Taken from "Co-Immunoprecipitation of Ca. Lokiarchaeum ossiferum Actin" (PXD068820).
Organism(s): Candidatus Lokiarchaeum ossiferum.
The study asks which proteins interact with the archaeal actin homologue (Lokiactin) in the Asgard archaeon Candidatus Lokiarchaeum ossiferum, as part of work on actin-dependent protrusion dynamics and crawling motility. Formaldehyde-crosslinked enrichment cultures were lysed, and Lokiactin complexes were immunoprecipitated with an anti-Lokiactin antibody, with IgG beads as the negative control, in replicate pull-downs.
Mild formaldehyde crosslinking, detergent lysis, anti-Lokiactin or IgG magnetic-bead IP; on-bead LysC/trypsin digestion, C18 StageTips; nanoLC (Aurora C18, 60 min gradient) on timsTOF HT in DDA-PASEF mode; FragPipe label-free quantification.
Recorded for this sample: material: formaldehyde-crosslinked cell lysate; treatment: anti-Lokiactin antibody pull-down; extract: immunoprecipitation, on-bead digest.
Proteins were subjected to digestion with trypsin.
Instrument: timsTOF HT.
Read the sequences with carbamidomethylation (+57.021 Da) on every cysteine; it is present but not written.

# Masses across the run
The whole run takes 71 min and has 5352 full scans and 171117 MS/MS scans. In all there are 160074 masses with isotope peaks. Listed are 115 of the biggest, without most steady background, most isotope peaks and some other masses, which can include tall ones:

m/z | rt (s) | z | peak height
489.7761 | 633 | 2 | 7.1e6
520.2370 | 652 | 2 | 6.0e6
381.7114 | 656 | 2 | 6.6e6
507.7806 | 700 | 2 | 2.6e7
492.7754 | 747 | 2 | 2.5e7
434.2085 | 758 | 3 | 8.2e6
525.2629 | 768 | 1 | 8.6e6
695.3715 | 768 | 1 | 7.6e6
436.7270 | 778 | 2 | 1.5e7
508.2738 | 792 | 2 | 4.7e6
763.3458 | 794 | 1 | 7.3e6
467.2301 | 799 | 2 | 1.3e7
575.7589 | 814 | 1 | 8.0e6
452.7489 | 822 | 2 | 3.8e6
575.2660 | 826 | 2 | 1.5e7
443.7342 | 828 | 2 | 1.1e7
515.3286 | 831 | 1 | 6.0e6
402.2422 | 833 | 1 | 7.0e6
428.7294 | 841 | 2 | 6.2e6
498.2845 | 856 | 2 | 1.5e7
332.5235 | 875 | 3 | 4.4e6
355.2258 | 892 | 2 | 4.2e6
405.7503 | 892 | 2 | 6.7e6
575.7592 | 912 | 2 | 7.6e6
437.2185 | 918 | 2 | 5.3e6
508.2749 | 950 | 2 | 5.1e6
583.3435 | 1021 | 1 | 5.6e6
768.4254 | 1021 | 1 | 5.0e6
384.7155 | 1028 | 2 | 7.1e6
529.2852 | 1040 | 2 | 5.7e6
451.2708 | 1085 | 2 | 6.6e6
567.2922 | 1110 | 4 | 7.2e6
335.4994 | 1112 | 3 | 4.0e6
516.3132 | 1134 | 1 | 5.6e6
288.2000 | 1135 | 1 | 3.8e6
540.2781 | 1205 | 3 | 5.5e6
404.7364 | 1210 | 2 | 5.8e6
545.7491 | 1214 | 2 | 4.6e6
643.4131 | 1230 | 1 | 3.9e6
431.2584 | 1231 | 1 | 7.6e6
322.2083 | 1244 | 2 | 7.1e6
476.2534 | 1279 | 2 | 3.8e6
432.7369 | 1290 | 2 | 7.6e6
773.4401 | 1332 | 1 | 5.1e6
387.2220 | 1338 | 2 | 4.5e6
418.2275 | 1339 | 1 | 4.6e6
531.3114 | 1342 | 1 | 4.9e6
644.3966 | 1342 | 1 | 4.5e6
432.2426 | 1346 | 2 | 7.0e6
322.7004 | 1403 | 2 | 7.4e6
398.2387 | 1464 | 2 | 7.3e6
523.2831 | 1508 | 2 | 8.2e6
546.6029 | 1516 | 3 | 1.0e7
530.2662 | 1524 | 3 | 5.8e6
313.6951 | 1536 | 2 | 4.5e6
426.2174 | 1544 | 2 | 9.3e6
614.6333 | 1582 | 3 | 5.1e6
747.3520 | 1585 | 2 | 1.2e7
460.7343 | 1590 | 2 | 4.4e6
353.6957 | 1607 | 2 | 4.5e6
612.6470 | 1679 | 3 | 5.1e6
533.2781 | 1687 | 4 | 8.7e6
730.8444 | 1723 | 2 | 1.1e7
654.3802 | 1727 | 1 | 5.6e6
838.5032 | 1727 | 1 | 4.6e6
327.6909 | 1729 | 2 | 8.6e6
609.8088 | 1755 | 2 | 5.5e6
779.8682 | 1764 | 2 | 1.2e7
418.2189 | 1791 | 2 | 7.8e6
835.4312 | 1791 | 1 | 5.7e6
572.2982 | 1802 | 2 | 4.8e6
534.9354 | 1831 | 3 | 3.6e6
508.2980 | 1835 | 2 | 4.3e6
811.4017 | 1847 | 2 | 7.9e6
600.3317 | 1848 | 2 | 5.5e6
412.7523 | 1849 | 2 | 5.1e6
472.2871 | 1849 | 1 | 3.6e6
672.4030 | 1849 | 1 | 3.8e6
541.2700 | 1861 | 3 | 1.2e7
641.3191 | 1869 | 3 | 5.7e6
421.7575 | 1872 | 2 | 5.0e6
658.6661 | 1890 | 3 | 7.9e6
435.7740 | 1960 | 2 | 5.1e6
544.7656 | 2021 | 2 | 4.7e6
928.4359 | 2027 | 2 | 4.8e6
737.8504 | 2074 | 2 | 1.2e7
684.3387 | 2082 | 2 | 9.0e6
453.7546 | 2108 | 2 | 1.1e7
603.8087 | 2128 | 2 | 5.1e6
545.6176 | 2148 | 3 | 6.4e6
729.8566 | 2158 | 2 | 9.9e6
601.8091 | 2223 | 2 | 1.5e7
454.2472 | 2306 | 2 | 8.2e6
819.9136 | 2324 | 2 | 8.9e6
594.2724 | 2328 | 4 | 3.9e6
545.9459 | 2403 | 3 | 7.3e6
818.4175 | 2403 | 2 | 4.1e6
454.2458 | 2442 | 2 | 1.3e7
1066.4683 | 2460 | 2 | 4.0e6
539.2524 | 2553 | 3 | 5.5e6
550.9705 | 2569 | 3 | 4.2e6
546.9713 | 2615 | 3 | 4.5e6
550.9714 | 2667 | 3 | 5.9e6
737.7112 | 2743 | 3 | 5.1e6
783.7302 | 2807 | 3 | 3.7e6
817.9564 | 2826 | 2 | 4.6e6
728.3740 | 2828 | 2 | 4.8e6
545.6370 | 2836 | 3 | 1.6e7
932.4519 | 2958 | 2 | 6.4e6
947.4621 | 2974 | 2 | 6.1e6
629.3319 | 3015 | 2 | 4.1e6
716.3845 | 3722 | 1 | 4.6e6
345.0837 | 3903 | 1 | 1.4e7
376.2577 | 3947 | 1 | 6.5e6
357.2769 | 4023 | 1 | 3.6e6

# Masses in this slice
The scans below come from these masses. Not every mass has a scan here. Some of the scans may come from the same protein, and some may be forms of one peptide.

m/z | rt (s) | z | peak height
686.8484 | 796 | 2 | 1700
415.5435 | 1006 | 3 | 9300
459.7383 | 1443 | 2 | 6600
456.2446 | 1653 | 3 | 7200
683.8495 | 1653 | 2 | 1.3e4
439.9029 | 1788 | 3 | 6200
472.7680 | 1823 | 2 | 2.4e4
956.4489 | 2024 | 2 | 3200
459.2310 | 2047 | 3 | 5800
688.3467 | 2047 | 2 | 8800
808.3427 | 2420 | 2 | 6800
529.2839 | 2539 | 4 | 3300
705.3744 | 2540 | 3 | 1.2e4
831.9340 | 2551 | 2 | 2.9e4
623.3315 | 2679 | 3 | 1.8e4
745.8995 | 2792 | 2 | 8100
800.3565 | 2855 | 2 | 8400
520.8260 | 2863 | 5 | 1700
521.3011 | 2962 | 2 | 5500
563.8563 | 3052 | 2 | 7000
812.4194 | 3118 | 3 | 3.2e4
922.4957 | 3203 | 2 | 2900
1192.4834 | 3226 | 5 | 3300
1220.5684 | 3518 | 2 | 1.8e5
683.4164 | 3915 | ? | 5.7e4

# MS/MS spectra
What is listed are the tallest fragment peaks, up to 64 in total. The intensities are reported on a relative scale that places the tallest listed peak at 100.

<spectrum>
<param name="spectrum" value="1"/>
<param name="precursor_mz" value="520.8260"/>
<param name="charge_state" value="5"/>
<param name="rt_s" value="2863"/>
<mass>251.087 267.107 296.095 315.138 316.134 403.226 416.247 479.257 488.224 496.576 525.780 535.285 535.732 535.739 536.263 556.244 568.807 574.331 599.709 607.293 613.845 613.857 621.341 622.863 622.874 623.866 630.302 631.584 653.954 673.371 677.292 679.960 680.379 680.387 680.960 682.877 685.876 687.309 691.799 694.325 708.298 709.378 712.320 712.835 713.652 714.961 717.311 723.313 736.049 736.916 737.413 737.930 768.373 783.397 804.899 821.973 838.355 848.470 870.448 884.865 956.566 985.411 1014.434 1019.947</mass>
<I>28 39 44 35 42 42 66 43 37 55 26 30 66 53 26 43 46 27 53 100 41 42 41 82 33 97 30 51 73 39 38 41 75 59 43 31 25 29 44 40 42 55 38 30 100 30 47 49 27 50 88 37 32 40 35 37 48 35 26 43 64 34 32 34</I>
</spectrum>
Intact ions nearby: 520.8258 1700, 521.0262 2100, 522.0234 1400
What it could be: unidentified

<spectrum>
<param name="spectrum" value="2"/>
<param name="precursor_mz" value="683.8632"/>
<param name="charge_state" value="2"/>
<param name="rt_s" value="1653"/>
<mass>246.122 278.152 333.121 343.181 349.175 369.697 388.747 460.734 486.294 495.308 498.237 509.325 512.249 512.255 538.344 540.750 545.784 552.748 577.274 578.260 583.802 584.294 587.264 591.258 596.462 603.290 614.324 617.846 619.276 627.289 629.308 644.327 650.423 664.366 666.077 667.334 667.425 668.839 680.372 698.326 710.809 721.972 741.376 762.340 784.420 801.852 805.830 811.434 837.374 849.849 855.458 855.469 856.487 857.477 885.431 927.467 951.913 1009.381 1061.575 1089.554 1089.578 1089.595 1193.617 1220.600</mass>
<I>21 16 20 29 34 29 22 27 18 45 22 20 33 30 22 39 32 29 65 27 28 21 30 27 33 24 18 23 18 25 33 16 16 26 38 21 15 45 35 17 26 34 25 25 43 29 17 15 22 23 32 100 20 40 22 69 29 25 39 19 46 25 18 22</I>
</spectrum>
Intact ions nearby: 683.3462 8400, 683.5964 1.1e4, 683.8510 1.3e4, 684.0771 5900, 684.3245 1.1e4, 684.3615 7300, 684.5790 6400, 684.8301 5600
What it could be:
  VTRQEGLAYAMK (0.95)
Explained peaks: {"y2": 278.152, "y4": 512.255, "y10++": 583.802, "b5": 614.324, "b7": 784.420, "b8": 855.469, "b10": 1089.578, "b11": 1220.600, "a10": 1061.575}

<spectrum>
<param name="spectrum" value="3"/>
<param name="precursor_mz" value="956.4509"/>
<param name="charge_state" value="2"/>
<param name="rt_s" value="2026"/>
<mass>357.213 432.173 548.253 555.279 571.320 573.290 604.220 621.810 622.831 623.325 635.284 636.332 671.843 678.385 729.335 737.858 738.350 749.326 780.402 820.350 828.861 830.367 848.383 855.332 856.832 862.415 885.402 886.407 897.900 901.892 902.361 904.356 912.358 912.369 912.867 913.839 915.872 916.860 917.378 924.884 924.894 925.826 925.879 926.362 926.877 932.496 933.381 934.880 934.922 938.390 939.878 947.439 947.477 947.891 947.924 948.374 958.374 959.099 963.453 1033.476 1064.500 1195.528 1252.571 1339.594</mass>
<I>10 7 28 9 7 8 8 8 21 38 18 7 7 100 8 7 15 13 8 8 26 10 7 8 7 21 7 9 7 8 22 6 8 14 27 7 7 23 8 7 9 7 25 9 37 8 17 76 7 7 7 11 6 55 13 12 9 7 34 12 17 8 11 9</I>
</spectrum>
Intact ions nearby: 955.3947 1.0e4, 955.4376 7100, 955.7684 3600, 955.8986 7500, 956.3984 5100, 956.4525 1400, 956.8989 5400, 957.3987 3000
What it could be:
  AAITTDSGMTTLNSPCSGK (0.99)
Explained peaks: {"y5": 548.253, "y6": 635.284, "y7": 749.326, "y8": 862.415, "y9": 963.453, "y10": 1064.500, "y11": 1195.528, "y12": 1252.571, "y13": 1339.594, "y16++": 828.861, "y17++": 885.402, "b4": 357.213, "b6": 573.290, "b9": 848.383, "y16-NH3++": 820.350, "b6-H2O": 555.279, "b9-H2O": 830.367, "prec-H2O++": 947.439, "prec-NH3++": 947.924}

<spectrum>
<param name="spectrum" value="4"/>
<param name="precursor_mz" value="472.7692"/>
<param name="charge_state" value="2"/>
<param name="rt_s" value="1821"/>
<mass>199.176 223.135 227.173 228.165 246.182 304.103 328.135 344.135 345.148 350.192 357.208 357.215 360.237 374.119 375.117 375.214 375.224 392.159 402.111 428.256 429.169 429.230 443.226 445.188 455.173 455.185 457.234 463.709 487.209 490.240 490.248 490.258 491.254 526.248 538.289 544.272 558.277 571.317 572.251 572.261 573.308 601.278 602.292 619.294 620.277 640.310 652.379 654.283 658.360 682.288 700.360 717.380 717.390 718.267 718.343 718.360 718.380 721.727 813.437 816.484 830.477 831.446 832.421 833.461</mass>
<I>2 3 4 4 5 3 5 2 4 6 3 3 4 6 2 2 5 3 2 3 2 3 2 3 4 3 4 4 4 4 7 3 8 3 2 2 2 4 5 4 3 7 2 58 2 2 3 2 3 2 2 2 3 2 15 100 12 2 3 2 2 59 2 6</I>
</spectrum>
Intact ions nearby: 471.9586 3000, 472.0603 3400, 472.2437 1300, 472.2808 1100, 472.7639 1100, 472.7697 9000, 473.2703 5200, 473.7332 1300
What it could be:
  ILVEDEVK (0.99)
Explained peaks: {"y2": 246.182, "y3": 375.224, "y4": 490.248, "y5": 619.294, "y6": 718.360, "y7": 831.446, "b2": 227.173, "y3-H2O": 357.215, "y5-H2O": 601.278, "y7-H2O": 813.437, "int(EDE)": 374.119}

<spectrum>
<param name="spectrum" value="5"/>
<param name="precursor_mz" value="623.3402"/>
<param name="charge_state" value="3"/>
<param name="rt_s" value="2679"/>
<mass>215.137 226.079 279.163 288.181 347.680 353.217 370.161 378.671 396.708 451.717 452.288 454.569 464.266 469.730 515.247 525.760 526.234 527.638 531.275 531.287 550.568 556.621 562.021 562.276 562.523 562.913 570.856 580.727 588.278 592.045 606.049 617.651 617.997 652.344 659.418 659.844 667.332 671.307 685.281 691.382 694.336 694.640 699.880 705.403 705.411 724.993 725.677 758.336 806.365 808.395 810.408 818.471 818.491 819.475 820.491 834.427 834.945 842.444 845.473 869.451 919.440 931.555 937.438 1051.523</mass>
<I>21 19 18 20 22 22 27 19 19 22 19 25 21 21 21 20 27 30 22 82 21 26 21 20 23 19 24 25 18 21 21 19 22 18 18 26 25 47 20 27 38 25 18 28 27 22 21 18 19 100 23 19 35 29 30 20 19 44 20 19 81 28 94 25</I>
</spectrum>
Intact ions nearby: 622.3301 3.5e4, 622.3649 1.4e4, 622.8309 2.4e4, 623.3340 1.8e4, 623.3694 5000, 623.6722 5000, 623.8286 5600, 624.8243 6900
What it could be:
  IALVHNGIIENYQDLR (0.90)
Explained peaks: {"y4": 531.287, "y5++": 347.680, "y6": 808.395, "y7": 937.438, "y8++": 525.760, "y14++": 842.444, "b7": 705.403, "b8": 818.491, "y15-NH3++": 869.451}

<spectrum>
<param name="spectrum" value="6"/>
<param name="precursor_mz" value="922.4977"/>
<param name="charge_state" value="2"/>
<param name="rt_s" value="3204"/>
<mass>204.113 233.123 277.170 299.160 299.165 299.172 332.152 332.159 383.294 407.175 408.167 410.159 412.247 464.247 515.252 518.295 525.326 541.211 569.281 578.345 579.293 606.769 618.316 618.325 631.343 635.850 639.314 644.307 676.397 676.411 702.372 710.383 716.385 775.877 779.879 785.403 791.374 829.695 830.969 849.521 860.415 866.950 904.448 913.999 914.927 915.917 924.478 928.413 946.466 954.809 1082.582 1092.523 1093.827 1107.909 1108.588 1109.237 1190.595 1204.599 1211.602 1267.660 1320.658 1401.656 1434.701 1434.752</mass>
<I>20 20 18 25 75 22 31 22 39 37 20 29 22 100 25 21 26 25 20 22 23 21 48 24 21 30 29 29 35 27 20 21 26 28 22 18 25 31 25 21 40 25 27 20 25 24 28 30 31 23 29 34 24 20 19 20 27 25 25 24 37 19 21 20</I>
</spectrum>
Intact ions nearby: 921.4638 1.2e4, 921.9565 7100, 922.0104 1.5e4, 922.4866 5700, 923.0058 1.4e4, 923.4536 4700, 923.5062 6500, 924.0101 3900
What it could be:
  NAIILDDNEVAVLYPGK (0.90)
Explained peaks: {"y4": 464.247, "y6": 676.397, "y11": 1204.599, "b3": 299.172, "b4": 412.247, "b5": 525.326, "b12": 1267.660}

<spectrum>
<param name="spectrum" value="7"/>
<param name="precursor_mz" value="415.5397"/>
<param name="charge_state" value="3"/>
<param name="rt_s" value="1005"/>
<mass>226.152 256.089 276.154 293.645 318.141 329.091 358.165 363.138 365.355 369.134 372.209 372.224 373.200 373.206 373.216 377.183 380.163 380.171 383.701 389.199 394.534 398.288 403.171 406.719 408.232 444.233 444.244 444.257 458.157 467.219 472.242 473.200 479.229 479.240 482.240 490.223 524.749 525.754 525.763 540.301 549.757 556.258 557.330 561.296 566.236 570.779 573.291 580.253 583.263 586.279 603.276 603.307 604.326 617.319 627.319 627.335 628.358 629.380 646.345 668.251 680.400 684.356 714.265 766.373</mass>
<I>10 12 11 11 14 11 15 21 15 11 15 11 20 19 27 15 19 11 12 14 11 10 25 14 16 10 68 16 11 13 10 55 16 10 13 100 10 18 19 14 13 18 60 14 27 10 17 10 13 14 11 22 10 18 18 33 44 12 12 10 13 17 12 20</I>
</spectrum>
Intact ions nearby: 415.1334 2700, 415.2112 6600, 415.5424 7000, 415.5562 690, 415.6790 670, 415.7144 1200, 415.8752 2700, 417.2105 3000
What it could be:
  NQHVYLNNDK (0.95)
Explained peaks: {"y4": 490.223, "y5": 603.307, "y6": 766.373, "b3": 380.171, "b4": 479.240, "b9++": 549.757, "y3-H2O": 358.165, "y4-NH3": 473.200, "y5-NH3": 586.279, "y5-NH3++": 293.645, "b3-NH3": 363.138}

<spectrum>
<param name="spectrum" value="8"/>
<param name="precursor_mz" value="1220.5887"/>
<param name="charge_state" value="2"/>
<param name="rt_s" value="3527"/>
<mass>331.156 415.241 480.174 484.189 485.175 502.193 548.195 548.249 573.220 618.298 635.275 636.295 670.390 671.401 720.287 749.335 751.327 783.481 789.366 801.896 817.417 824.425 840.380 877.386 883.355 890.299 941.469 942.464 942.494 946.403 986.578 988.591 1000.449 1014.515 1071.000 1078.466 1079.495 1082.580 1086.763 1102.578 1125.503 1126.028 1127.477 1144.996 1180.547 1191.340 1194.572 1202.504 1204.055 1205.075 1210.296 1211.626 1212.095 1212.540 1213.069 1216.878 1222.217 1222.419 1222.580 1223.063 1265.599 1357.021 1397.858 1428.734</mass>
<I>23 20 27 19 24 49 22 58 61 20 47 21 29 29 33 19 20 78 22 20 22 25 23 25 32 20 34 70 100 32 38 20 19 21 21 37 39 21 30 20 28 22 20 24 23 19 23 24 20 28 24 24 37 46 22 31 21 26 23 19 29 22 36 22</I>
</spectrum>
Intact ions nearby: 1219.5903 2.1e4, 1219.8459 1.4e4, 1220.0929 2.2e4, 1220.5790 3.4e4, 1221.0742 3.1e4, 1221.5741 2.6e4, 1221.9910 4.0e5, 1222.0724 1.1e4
What it could be:
  IGIPFAAITTDSGMTTLNSPCSGK via the M+1 peak (0.20)
  IGIPFAAITTDSGMTTLN(deam)SPCSGK (0.20)
Deamidation and a 13C precursor both add about 1 Da.
Explained peaks under the best match: {"y5": 548.249, "y6": 635.275, "y7": 749.335, "b7": 670.390, "b8": 783.481, "y22-H2O++": 1126.028, "b11-H2O": 1082.580}

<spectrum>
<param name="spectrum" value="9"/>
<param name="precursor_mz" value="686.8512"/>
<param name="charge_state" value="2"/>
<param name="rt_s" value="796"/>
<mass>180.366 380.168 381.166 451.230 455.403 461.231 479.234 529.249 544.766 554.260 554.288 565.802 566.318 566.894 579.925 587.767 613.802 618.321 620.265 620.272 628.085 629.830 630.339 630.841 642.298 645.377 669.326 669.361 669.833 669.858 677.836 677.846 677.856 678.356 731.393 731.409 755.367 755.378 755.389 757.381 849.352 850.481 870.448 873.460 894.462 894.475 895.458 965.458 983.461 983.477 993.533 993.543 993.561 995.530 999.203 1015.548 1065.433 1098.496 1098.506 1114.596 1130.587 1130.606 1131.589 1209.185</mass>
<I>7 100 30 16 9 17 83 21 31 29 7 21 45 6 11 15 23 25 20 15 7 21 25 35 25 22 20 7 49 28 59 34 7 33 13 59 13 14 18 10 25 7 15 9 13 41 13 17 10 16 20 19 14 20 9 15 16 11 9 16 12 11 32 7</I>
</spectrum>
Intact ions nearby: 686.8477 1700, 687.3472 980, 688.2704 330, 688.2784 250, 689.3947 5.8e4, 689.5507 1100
Against scan 7, this peptide measures about 128.09 Da heavier. The peaks in common include scan 7's b3 and b4. Shifted by that mass, divided by the ion's charge: that scan's b9++ to 613.802 (b10++ here), y4 to 618.321 (y5 here), y5 to 731.409 (y6 here), y6 to 894.462 (y7 here).
What it could be:
  NQHVYLNNDKK (0.99)
Explained peaks: {"y5": 618.321, "y6": 731.409, "y7": 894.462, "y8": 993.533, "y9": 1130.587, "y9++": 565.802, "y10++": 629.830, "b3": 380.168, "b4": 479.234, "b5": 642.298, "b6": 755.389, "b8": 983.477, "b9": 1098.496, "b10++": 613.802, "b4-H2O": 461.231, "b8-H2O": 965.458, "prec-H2O++": 677.846, "y7 isotope": 895.458}

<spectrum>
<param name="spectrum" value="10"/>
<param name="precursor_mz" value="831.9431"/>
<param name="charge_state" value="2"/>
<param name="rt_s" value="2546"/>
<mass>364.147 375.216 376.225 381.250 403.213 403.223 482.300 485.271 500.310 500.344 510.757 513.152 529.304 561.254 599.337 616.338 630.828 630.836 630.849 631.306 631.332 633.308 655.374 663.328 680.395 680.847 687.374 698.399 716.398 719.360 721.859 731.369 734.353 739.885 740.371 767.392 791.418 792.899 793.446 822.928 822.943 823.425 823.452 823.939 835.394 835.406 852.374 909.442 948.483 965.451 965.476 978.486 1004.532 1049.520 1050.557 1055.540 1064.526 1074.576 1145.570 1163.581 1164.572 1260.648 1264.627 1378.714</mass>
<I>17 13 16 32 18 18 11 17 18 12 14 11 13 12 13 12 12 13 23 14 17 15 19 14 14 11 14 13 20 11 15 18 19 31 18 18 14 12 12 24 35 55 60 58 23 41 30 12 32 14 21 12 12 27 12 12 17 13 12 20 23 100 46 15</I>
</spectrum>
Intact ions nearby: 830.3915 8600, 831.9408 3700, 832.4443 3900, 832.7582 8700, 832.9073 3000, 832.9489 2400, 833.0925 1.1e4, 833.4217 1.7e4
What it could be:
  IATLTNTLTTDEIEK (0.99)
Explained peaks: {"y5": 633.308, "y6": 734.353, "y7": 835.406, "y8": 948.483, "y9": 1049.520, "y10": 1163.581, "y11": 1264.627, "y13++": 739.885, "b5": 500.310, "y10-H2O": 1145.570, "y12-NH3++": 680.847, "y13-NH3++": 731.369, "b4-H2O": 381.250, "b5-H2O": 482.300, "prec-H2O++": 822.943, "prec-NH3++": 823.425, "prec-H2O++ isotope": 823.452}

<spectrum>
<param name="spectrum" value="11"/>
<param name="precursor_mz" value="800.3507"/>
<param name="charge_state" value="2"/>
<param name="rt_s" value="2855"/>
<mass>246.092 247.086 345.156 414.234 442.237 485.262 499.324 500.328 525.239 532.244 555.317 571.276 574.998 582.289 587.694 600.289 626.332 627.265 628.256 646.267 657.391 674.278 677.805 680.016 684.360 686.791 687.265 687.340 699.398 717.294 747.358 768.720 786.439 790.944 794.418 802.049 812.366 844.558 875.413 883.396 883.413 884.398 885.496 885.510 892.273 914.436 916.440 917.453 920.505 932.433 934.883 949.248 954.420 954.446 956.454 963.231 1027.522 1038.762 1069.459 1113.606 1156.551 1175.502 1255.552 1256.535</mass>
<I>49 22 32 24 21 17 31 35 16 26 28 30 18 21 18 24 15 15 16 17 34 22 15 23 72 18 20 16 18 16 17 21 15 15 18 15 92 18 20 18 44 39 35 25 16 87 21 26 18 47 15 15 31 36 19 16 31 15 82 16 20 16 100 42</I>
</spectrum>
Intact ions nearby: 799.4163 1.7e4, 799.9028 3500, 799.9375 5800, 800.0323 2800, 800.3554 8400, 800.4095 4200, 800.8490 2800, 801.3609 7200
What it could be:
  MNVWDAAGQAMYDK (0.99)
Explained peaks: {"y7": 812.366, "y8": 883.396, "y9": 954.446, "y10": 1069.459, "y11": 1255.552, "y12++": 677.805, "b2": 246.092, "b3": 345.156, "b5": 646.267, "b6": 717.294, "b11": 1175.502, "b5-H2O": 628.256}

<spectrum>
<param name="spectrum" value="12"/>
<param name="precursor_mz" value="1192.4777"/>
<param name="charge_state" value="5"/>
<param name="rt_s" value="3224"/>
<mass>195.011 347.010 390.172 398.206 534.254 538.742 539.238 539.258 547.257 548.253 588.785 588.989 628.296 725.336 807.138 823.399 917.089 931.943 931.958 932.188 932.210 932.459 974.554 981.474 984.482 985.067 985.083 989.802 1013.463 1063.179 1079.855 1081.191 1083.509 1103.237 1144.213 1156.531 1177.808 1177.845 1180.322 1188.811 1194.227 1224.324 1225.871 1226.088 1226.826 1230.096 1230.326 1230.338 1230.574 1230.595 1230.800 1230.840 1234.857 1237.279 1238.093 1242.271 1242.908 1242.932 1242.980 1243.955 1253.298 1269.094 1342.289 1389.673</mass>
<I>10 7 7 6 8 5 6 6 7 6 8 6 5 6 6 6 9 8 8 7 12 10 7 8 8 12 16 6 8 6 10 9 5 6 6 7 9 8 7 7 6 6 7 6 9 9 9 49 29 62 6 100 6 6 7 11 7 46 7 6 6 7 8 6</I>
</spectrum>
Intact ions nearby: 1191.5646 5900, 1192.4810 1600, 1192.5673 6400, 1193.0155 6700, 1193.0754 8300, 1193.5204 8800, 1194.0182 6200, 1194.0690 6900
What it could be: no confident match

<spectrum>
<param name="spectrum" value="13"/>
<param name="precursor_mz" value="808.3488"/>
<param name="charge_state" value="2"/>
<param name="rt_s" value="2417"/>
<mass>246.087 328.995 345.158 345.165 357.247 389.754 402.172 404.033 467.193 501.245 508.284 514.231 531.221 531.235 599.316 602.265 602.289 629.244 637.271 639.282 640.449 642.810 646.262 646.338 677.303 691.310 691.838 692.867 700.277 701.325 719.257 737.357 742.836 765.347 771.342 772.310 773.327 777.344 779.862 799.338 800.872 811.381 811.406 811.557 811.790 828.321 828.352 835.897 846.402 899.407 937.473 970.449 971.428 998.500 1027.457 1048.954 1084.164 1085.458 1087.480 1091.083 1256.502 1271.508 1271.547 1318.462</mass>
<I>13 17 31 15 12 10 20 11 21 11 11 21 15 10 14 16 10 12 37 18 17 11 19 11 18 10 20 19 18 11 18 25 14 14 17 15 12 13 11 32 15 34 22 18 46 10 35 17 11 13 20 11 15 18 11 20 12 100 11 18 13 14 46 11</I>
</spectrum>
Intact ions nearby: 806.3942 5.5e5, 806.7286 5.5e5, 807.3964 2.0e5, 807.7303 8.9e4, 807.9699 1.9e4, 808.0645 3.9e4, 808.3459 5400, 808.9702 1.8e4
Compared with scan 11, this peptide measures about 16.00 Da heavier. Recurring here: that scan's b2, b3 and b5. Shifted by that mass: that scan's y7 to 828.352, y8 to 899.407, y10 to 1085.458, y11 to 1271.547.
What it could be:
  MNVWDAAGQAM(ox)YDK (0.99)
Explained peaks: {"y6": 771.342, "y7": 828.352, "y8": 899.407, "y10": 1085.458, "y11": 1271.547, "y13++": 742.836, "b2": 246.087, "b3": 345.158, "b4": 531.235, "b5": 646.262, "y12-NH3++": 677.303, "b5-NH3": 629.244, "b6-NH3": 700.277, "b8-NH3": 828.321, "prec-H2O++": 799.338}

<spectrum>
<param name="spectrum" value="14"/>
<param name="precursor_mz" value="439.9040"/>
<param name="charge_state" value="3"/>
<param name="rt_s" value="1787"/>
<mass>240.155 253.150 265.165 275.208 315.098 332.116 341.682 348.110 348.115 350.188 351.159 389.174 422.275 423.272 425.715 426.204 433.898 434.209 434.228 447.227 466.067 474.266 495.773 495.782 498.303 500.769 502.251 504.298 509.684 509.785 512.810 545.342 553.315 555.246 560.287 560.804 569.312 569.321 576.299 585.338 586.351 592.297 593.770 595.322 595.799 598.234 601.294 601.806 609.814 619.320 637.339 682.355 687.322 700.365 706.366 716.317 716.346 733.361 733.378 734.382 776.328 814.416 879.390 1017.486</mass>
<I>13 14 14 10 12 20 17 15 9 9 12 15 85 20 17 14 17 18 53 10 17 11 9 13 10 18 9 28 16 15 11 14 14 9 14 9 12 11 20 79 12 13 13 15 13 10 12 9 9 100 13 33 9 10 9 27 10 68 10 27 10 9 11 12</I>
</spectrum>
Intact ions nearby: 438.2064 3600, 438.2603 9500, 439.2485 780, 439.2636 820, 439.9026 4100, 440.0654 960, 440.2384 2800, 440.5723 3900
What it could be:
  VRFTDNYFKK (0.99)
Explained peaks: {"y2": 275.208, "y3": 422.275, "y4": 585.338, "y6": 814.416, "y9++": 609.814, "b4": 504.298, "b5": 619.320, "b6": 733.361, "y5-NH3": 682.355, "y5-NH3++": 341.682, "b7-NH3": 879.390, "prec-H2O+++": 433.898, "prec-NH3+++": 434.228}

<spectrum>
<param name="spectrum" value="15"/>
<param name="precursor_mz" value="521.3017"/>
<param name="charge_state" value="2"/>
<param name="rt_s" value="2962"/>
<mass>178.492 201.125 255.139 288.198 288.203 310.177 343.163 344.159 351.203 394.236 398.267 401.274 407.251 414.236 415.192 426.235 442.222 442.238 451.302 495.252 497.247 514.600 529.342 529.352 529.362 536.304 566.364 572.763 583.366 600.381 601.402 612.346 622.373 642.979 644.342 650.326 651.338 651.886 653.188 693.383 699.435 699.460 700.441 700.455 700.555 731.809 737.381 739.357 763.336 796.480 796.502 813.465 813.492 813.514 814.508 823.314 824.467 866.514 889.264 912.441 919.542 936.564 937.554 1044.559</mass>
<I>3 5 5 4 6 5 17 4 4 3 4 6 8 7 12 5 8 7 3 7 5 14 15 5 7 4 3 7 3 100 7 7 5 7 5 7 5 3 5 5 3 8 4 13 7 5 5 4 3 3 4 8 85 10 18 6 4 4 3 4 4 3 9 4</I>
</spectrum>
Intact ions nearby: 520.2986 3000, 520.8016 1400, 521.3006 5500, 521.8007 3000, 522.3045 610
What it could be:
  DINVAQLIR (0.98)
Explained peaks: {"y2": 288.203, "y4": 529.342, "y5": 600.381, "y6": 699.460, "y7": 813.492, "y7++": 407.251, "b3": 343.163, "b4": 442.222, "y5-NH3": 583.366, "y7-NH3": 796.480, "b5-H2O": 495.252, "b7-NH3": 737.381, "a2": 201.125, "a4": 414.236}

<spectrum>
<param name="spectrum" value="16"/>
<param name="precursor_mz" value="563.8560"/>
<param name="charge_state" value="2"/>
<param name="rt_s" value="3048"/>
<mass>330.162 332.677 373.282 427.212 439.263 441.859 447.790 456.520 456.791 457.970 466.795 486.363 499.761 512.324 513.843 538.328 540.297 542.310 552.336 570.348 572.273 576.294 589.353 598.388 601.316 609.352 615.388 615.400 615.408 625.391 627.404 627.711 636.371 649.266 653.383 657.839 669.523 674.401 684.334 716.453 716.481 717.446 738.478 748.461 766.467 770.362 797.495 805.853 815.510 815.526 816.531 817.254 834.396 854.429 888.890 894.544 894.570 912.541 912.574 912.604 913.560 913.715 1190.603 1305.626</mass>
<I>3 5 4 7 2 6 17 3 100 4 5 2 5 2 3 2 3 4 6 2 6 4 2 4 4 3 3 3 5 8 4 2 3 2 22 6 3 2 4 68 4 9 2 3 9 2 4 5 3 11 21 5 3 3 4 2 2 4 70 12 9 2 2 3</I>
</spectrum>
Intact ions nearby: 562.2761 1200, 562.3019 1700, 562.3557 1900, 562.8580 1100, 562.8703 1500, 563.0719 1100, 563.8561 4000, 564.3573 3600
What it could be:
  TIPVTEIILK (0.99)
Explained peaks: {"y3": 373.282, "y4": 486.363, "y5": 615.408, "y6": 716.453, "y7": 815.526, "y8": 912.574, "y8++": 456.791, "y5-NH3": 598.388, "y8-H2O": 894.570, "y8-H2O++": 447.790, "int(PVTEII)": 653.383}

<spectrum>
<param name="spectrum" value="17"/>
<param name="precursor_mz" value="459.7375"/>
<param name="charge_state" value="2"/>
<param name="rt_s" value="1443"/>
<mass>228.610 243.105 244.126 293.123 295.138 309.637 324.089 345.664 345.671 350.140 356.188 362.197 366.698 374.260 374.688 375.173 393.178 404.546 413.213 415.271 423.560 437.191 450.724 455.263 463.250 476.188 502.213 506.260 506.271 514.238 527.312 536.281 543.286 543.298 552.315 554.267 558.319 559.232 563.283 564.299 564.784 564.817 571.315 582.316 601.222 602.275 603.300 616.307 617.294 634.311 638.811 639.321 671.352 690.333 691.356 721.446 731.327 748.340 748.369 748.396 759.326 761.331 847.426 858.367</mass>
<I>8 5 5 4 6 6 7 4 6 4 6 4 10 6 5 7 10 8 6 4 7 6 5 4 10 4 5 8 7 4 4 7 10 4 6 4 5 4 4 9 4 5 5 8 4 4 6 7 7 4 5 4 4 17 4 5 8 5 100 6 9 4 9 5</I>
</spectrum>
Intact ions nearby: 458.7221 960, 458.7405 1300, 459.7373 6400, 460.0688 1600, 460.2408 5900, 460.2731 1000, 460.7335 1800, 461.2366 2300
What it could be:
  AVNQLMDK (0.99)
Explained peaks: {"y3": 393.178, "y4": 506.260, "y5": 634.311, "y6": 748.369, "y6++": 374.688, "y7": 847.426, "b4": 413.213, "y2-H2O": 244.126, "y3-H2O": 375.173, "y5-H2O": 616.307, "y5-NH3": 617.294, "y6-NH3": 731.327, "b6-H2O": 639.321, "prec-H2O++": 450.724, "int(NQL)": 356.188, "int(VNQL)": 455.263}

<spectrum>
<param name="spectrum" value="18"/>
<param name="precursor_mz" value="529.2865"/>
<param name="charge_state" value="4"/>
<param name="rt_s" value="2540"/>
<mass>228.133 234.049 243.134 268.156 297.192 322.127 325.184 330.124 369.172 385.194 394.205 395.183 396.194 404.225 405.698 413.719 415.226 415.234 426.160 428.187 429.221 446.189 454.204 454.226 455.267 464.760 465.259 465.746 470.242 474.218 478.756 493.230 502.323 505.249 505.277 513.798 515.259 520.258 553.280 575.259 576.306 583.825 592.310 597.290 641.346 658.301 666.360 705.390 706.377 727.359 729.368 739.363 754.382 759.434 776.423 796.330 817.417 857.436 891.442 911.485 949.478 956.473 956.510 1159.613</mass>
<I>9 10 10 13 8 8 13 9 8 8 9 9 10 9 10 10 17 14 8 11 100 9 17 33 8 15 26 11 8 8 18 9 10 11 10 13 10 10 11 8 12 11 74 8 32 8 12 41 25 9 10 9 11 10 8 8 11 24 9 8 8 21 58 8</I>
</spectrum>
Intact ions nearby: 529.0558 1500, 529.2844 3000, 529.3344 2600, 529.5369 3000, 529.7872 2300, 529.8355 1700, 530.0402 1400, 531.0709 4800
What it could be:
  NLVQHGHAVPLGGELSTWAK (0.99)
Explained peaks: {"y3": 404.225, "y4": 505.277, "y6": 705.390, "y8": 891.442, "b2": 228.133, "b4": 455.267, "b5": 592.310, "b8": 857.436, "b8++": 429.221, "b9": 956.510, "b9++": 478.756, "b11++": 583.825, "y7-NH3": 817.417, "y9-H2O++": 465.746, "b7-NH3++": 385.194, "b9-NH3++": 470.242, "int(EL)": 243.134, "int(PLGG)": 325.184, "int(PLGGE)": 454.226}

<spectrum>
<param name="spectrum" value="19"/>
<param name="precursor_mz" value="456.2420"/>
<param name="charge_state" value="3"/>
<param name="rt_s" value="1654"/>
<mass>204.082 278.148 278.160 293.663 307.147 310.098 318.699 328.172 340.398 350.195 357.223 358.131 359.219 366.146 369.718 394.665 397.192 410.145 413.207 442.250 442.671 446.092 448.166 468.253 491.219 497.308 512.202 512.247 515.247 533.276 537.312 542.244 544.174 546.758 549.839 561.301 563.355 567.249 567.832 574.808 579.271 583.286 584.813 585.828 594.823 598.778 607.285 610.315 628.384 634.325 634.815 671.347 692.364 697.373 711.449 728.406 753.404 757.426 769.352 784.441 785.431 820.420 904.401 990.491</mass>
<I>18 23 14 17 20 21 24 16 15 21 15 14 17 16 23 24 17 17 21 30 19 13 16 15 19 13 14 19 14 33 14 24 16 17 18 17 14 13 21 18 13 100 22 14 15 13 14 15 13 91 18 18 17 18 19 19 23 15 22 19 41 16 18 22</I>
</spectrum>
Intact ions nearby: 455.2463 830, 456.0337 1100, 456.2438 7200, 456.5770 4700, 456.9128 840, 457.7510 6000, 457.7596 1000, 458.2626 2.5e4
What it could be:
  VTRQEGLAYAMK (0.99)
Explained peaks: {"y2": 278.148, "y4": 512.247, "y5": 583.286, "y7": 753.404, "y11++": 634.325, "b3": 357.223, "b6": 671.347, "b7": 784.441, "y10-H2O++": 574.808, "b4-NH3": 468.253, "int(YAM)": 366.146}

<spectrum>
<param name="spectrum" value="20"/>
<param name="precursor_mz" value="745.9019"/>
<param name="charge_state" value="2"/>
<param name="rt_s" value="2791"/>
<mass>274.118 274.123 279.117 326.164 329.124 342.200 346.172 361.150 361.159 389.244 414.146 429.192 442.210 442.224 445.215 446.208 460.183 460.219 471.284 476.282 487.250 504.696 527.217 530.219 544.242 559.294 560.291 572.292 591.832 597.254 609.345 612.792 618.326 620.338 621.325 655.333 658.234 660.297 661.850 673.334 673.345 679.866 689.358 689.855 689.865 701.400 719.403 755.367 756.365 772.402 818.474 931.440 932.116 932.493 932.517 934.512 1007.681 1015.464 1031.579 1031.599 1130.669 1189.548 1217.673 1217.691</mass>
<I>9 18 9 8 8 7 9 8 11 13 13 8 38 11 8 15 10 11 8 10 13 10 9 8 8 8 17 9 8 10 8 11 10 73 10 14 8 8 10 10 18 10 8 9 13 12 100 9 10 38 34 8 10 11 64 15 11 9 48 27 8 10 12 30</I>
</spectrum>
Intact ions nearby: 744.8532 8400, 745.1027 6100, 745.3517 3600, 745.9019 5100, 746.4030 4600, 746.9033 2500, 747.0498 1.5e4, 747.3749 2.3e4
What it could be:
  ICSVVNVVGSSLTR (0.99)
Explained peaks: {"y3": 389.244, "y4": 476.282, "y6": 620.338, "y7": 719.403, "y8": 818.474, "y9": 932.517, "y10": 1031.579, "y11": 1130.669, "y12": 1217.691, "y12++": 609.345, "y13++": 689.358, "b2": 274.123, "b3": 361.150, "b4": 460.219, "b5": 559.294, "b6": 673.334, "b7": 772.402, "y7-H2O": 701.400, "b4-H2O": 442.210, "b6-H2O": 655.333, "b7-NH3": 755.367, "int(CSVV)": 446.208, "y13++ isotope": 689.855, "y13++ isotope": 689.865}

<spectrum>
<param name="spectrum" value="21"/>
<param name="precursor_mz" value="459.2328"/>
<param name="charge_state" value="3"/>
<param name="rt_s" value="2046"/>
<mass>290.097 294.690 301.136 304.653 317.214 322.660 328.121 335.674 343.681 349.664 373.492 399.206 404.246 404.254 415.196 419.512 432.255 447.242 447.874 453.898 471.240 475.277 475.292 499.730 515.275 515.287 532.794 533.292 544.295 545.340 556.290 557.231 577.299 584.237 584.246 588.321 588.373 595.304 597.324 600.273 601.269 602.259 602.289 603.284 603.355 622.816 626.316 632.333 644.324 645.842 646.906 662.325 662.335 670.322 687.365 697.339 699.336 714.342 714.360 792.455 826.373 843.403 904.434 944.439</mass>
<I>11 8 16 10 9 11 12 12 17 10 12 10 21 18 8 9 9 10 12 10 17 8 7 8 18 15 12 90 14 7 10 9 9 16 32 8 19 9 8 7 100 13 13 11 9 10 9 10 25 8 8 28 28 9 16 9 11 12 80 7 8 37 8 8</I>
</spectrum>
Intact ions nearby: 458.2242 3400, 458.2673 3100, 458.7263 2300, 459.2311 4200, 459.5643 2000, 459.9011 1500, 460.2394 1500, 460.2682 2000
What it could be:
  WREELEESLGK (0.99)
Explained peaks: {"y3": 317.214, "y4": 404.254, "y5": 533.292, "y6": 662.335, "y10++": 595.304, "b4": 601.269, "b4++": 301.136, "b5": 714.360, "b6": 843.403, "y5-H2O": 515.287, "y6-H2O": 644.324, "y6-H2O++": 322.660, "b4-NH3": 584.246, "b5-NH3": 697.339, "b6-NH3": 826.373, "int(REE)": 415.196}

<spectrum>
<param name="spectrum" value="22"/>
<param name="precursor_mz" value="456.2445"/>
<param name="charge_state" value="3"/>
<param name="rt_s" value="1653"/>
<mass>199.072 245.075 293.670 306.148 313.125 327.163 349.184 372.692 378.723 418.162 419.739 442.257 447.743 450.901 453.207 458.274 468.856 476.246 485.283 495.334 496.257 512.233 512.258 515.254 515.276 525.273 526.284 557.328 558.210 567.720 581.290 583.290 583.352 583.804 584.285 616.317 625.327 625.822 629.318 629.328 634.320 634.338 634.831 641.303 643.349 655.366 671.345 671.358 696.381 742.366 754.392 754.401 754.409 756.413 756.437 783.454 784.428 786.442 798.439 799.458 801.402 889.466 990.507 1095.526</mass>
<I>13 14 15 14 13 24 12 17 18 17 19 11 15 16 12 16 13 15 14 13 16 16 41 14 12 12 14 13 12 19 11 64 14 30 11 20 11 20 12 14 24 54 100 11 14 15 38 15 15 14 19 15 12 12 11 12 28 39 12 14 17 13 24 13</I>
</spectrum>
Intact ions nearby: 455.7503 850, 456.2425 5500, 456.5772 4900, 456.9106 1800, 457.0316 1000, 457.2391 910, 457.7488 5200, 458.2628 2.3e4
Same neutral mass as scan 2, at another charge and at about the same time. The peaks in common include that scan's b7, y4 and y10++.
What it could be:
  VTRQEGLAYAMK (0.99)
Explained peaks: {"y3": 349.184, "y4": 512.258, "y5": 583.290, "y6": 696.381, "y10++": 583.804, "y11++": 634.320, "b4": 485.283, "b6": 671.345, "b7": 784.428, "y11-H2O++": 625.327, "y11-NH3++": 625.822, "a6": 643.349, "a7": 756.437, "int(TRQE)": 515.254}

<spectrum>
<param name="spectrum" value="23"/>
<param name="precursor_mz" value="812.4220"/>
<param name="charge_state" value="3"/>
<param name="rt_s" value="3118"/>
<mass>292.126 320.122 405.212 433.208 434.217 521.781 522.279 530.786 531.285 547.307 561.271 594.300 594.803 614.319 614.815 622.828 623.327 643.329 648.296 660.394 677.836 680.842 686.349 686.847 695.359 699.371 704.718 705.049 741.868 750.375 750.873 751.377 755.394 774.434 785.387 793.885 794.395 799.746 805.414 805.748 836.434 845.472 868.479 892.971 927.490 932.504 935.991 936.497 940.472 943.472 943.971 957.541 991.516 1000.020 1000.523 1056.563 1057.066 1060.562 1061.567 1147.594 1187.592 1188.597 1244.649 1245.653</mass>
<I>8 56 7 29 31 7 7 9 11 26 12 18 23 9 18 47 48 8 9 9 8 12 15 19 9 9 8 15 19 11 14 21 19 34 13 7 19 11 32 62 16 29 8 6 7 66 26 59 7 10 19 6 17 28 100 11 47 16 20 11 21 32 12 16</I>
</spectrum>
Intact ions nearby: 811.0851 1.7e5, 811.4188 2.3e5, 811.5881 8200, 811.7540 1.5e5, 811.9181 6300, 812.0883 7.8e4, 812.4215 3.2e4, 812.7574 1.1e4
What it could be: no reliable match

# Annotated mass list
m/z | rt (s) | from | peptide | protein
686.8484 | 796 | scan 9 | NQHVYLNNDKK | GTP-binding protein (A0ABY6HQG9)
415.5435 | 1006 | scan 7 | NQHVYLNNDK | GTP-binding protein (A0ABY6HQG9)
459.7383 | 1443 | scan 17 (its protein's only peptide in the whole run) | AVNQLMDK | Uncharacterized protein (A0ABY6HRX1) (rests on one peptide)
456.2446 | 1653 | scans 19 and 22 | VTRQEGLAYAMK | GTP-binding protein (A0ABY6HQG9)
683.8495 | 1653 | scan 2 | VTRQEGLAYAMK | GTP-binding protein (A0ABY6HQG9)
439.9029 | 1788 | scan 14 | VRFTDNYFKK | GTP-binding protein (A0ABY6HQG9)
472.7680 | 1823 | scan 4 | ILVEDEVK | GTP-binding protein (A0ABY6HQG9)
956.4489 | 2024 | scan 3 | AAITTDSGMTTLNSPCSGK | GTP-binding protein (A0ABY6HQG9)
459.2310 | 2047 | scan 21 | WREELEESLGK | GTP-binding protein (A0ABY6HQG9)
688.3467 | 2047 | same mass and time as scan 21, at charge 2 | WREELEESLGK | GTP-binding protein (A0ABY6HQG9)
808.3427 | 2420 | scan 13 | MNVWDAAGQAM(ox)YDK | GTP-binding protein (A0ABY6HQG9)
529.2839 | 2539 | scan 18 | NLVQHGHAVPLGGELSTWAK | H(2)/formate:CoB-CoM heterodisulfide,ferredoxin reductase subunit C1 (A0ABY6HSB2)
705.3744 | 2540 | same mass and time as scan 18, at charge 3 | NLVQHGHAVPLGGELSTWAK | H(2)/formate:CoB-CoM heterodisulfide,ferredoxin reductase subunit C1 (A0ABY6HSB2)
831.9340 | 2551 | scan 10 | IATLTNTLTTDEIEK | glutamine--fructose-6-phosphate transaminase (isomerizing) (A0ABY6HSU1)
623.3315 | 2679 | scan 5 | IALVHNGIIENYQDLR | glutamine--fructose-6-phosphate transaminase (isomerizing) (A0ABY6HSU1)
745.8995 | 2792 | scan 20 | ICSVVNVVGSSLTR | glutamine--fructose-6-phosphate transaminase (isomerizing) (A0ABY6HSU1)
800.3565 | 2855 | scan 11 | MNVWDAAGQAMYDK | GTP-binding protein (A0ABY6HQG9)
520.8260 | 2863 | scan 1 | not assigned | -
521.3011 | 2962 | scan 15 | DINVAQLIR | glutamine--fructose-6-phosphate transaminase (isomerizing) (A0ABY6HSU1)
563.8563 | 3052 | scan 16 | TIPVTEIILK | H(2)/formate:CoB-CoM heterodisulfide,ferredoxin reductase subunit C1 (A0ABY6HSB2)
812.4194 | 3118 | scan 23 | not assigned | -
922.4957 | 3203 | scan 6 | NAIILDDNEVAVLYPGK | glutamine--fructose-6-phosphate transaminase (isomerizing) (A0ABY6HSU1)
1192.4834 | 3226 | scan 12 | not assigned | -
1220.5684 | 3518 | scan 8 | IGIPFAAITTDSGMTTLNSPCSGK via the M+1 peak (only a guess) | GTP-binding protein (A0ABY6HQG9), if the peptide is right
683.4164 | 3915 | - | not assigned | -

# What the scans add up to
- Scans 2, 3, 4, 7, 9, 11, 13, 14, 19, 21 and 22: 8 peptides of GTP-binding protein (NEF87_002033, A0ABY6HQG9). These scans cover residues 20-30, 50-57, 63-81, 157-166, 202-215, 245-255 and 271-282 of its 317 residues. Scan 8 may belong here too.
- Scans 5, 6, 10, 15 and 20: 5 peptides of glutamine--fructose-6-phosphate transaminase (isomerizing) (NEF87_001824, A0ABY6HSU1). These scans cover residues 13-21, 98-113, 208-224, 373-386 and 422-436 of its 616 residues.
- Scans 16 and 18: 2 peptides of H(2)/formate:CoB-CoM heterodisulfide,ferredoxin reductase subunit C1 (NEF87_002032, A0ABY6HSB2). These scans cover residues 86-95 and 116-135 of its 176 residues.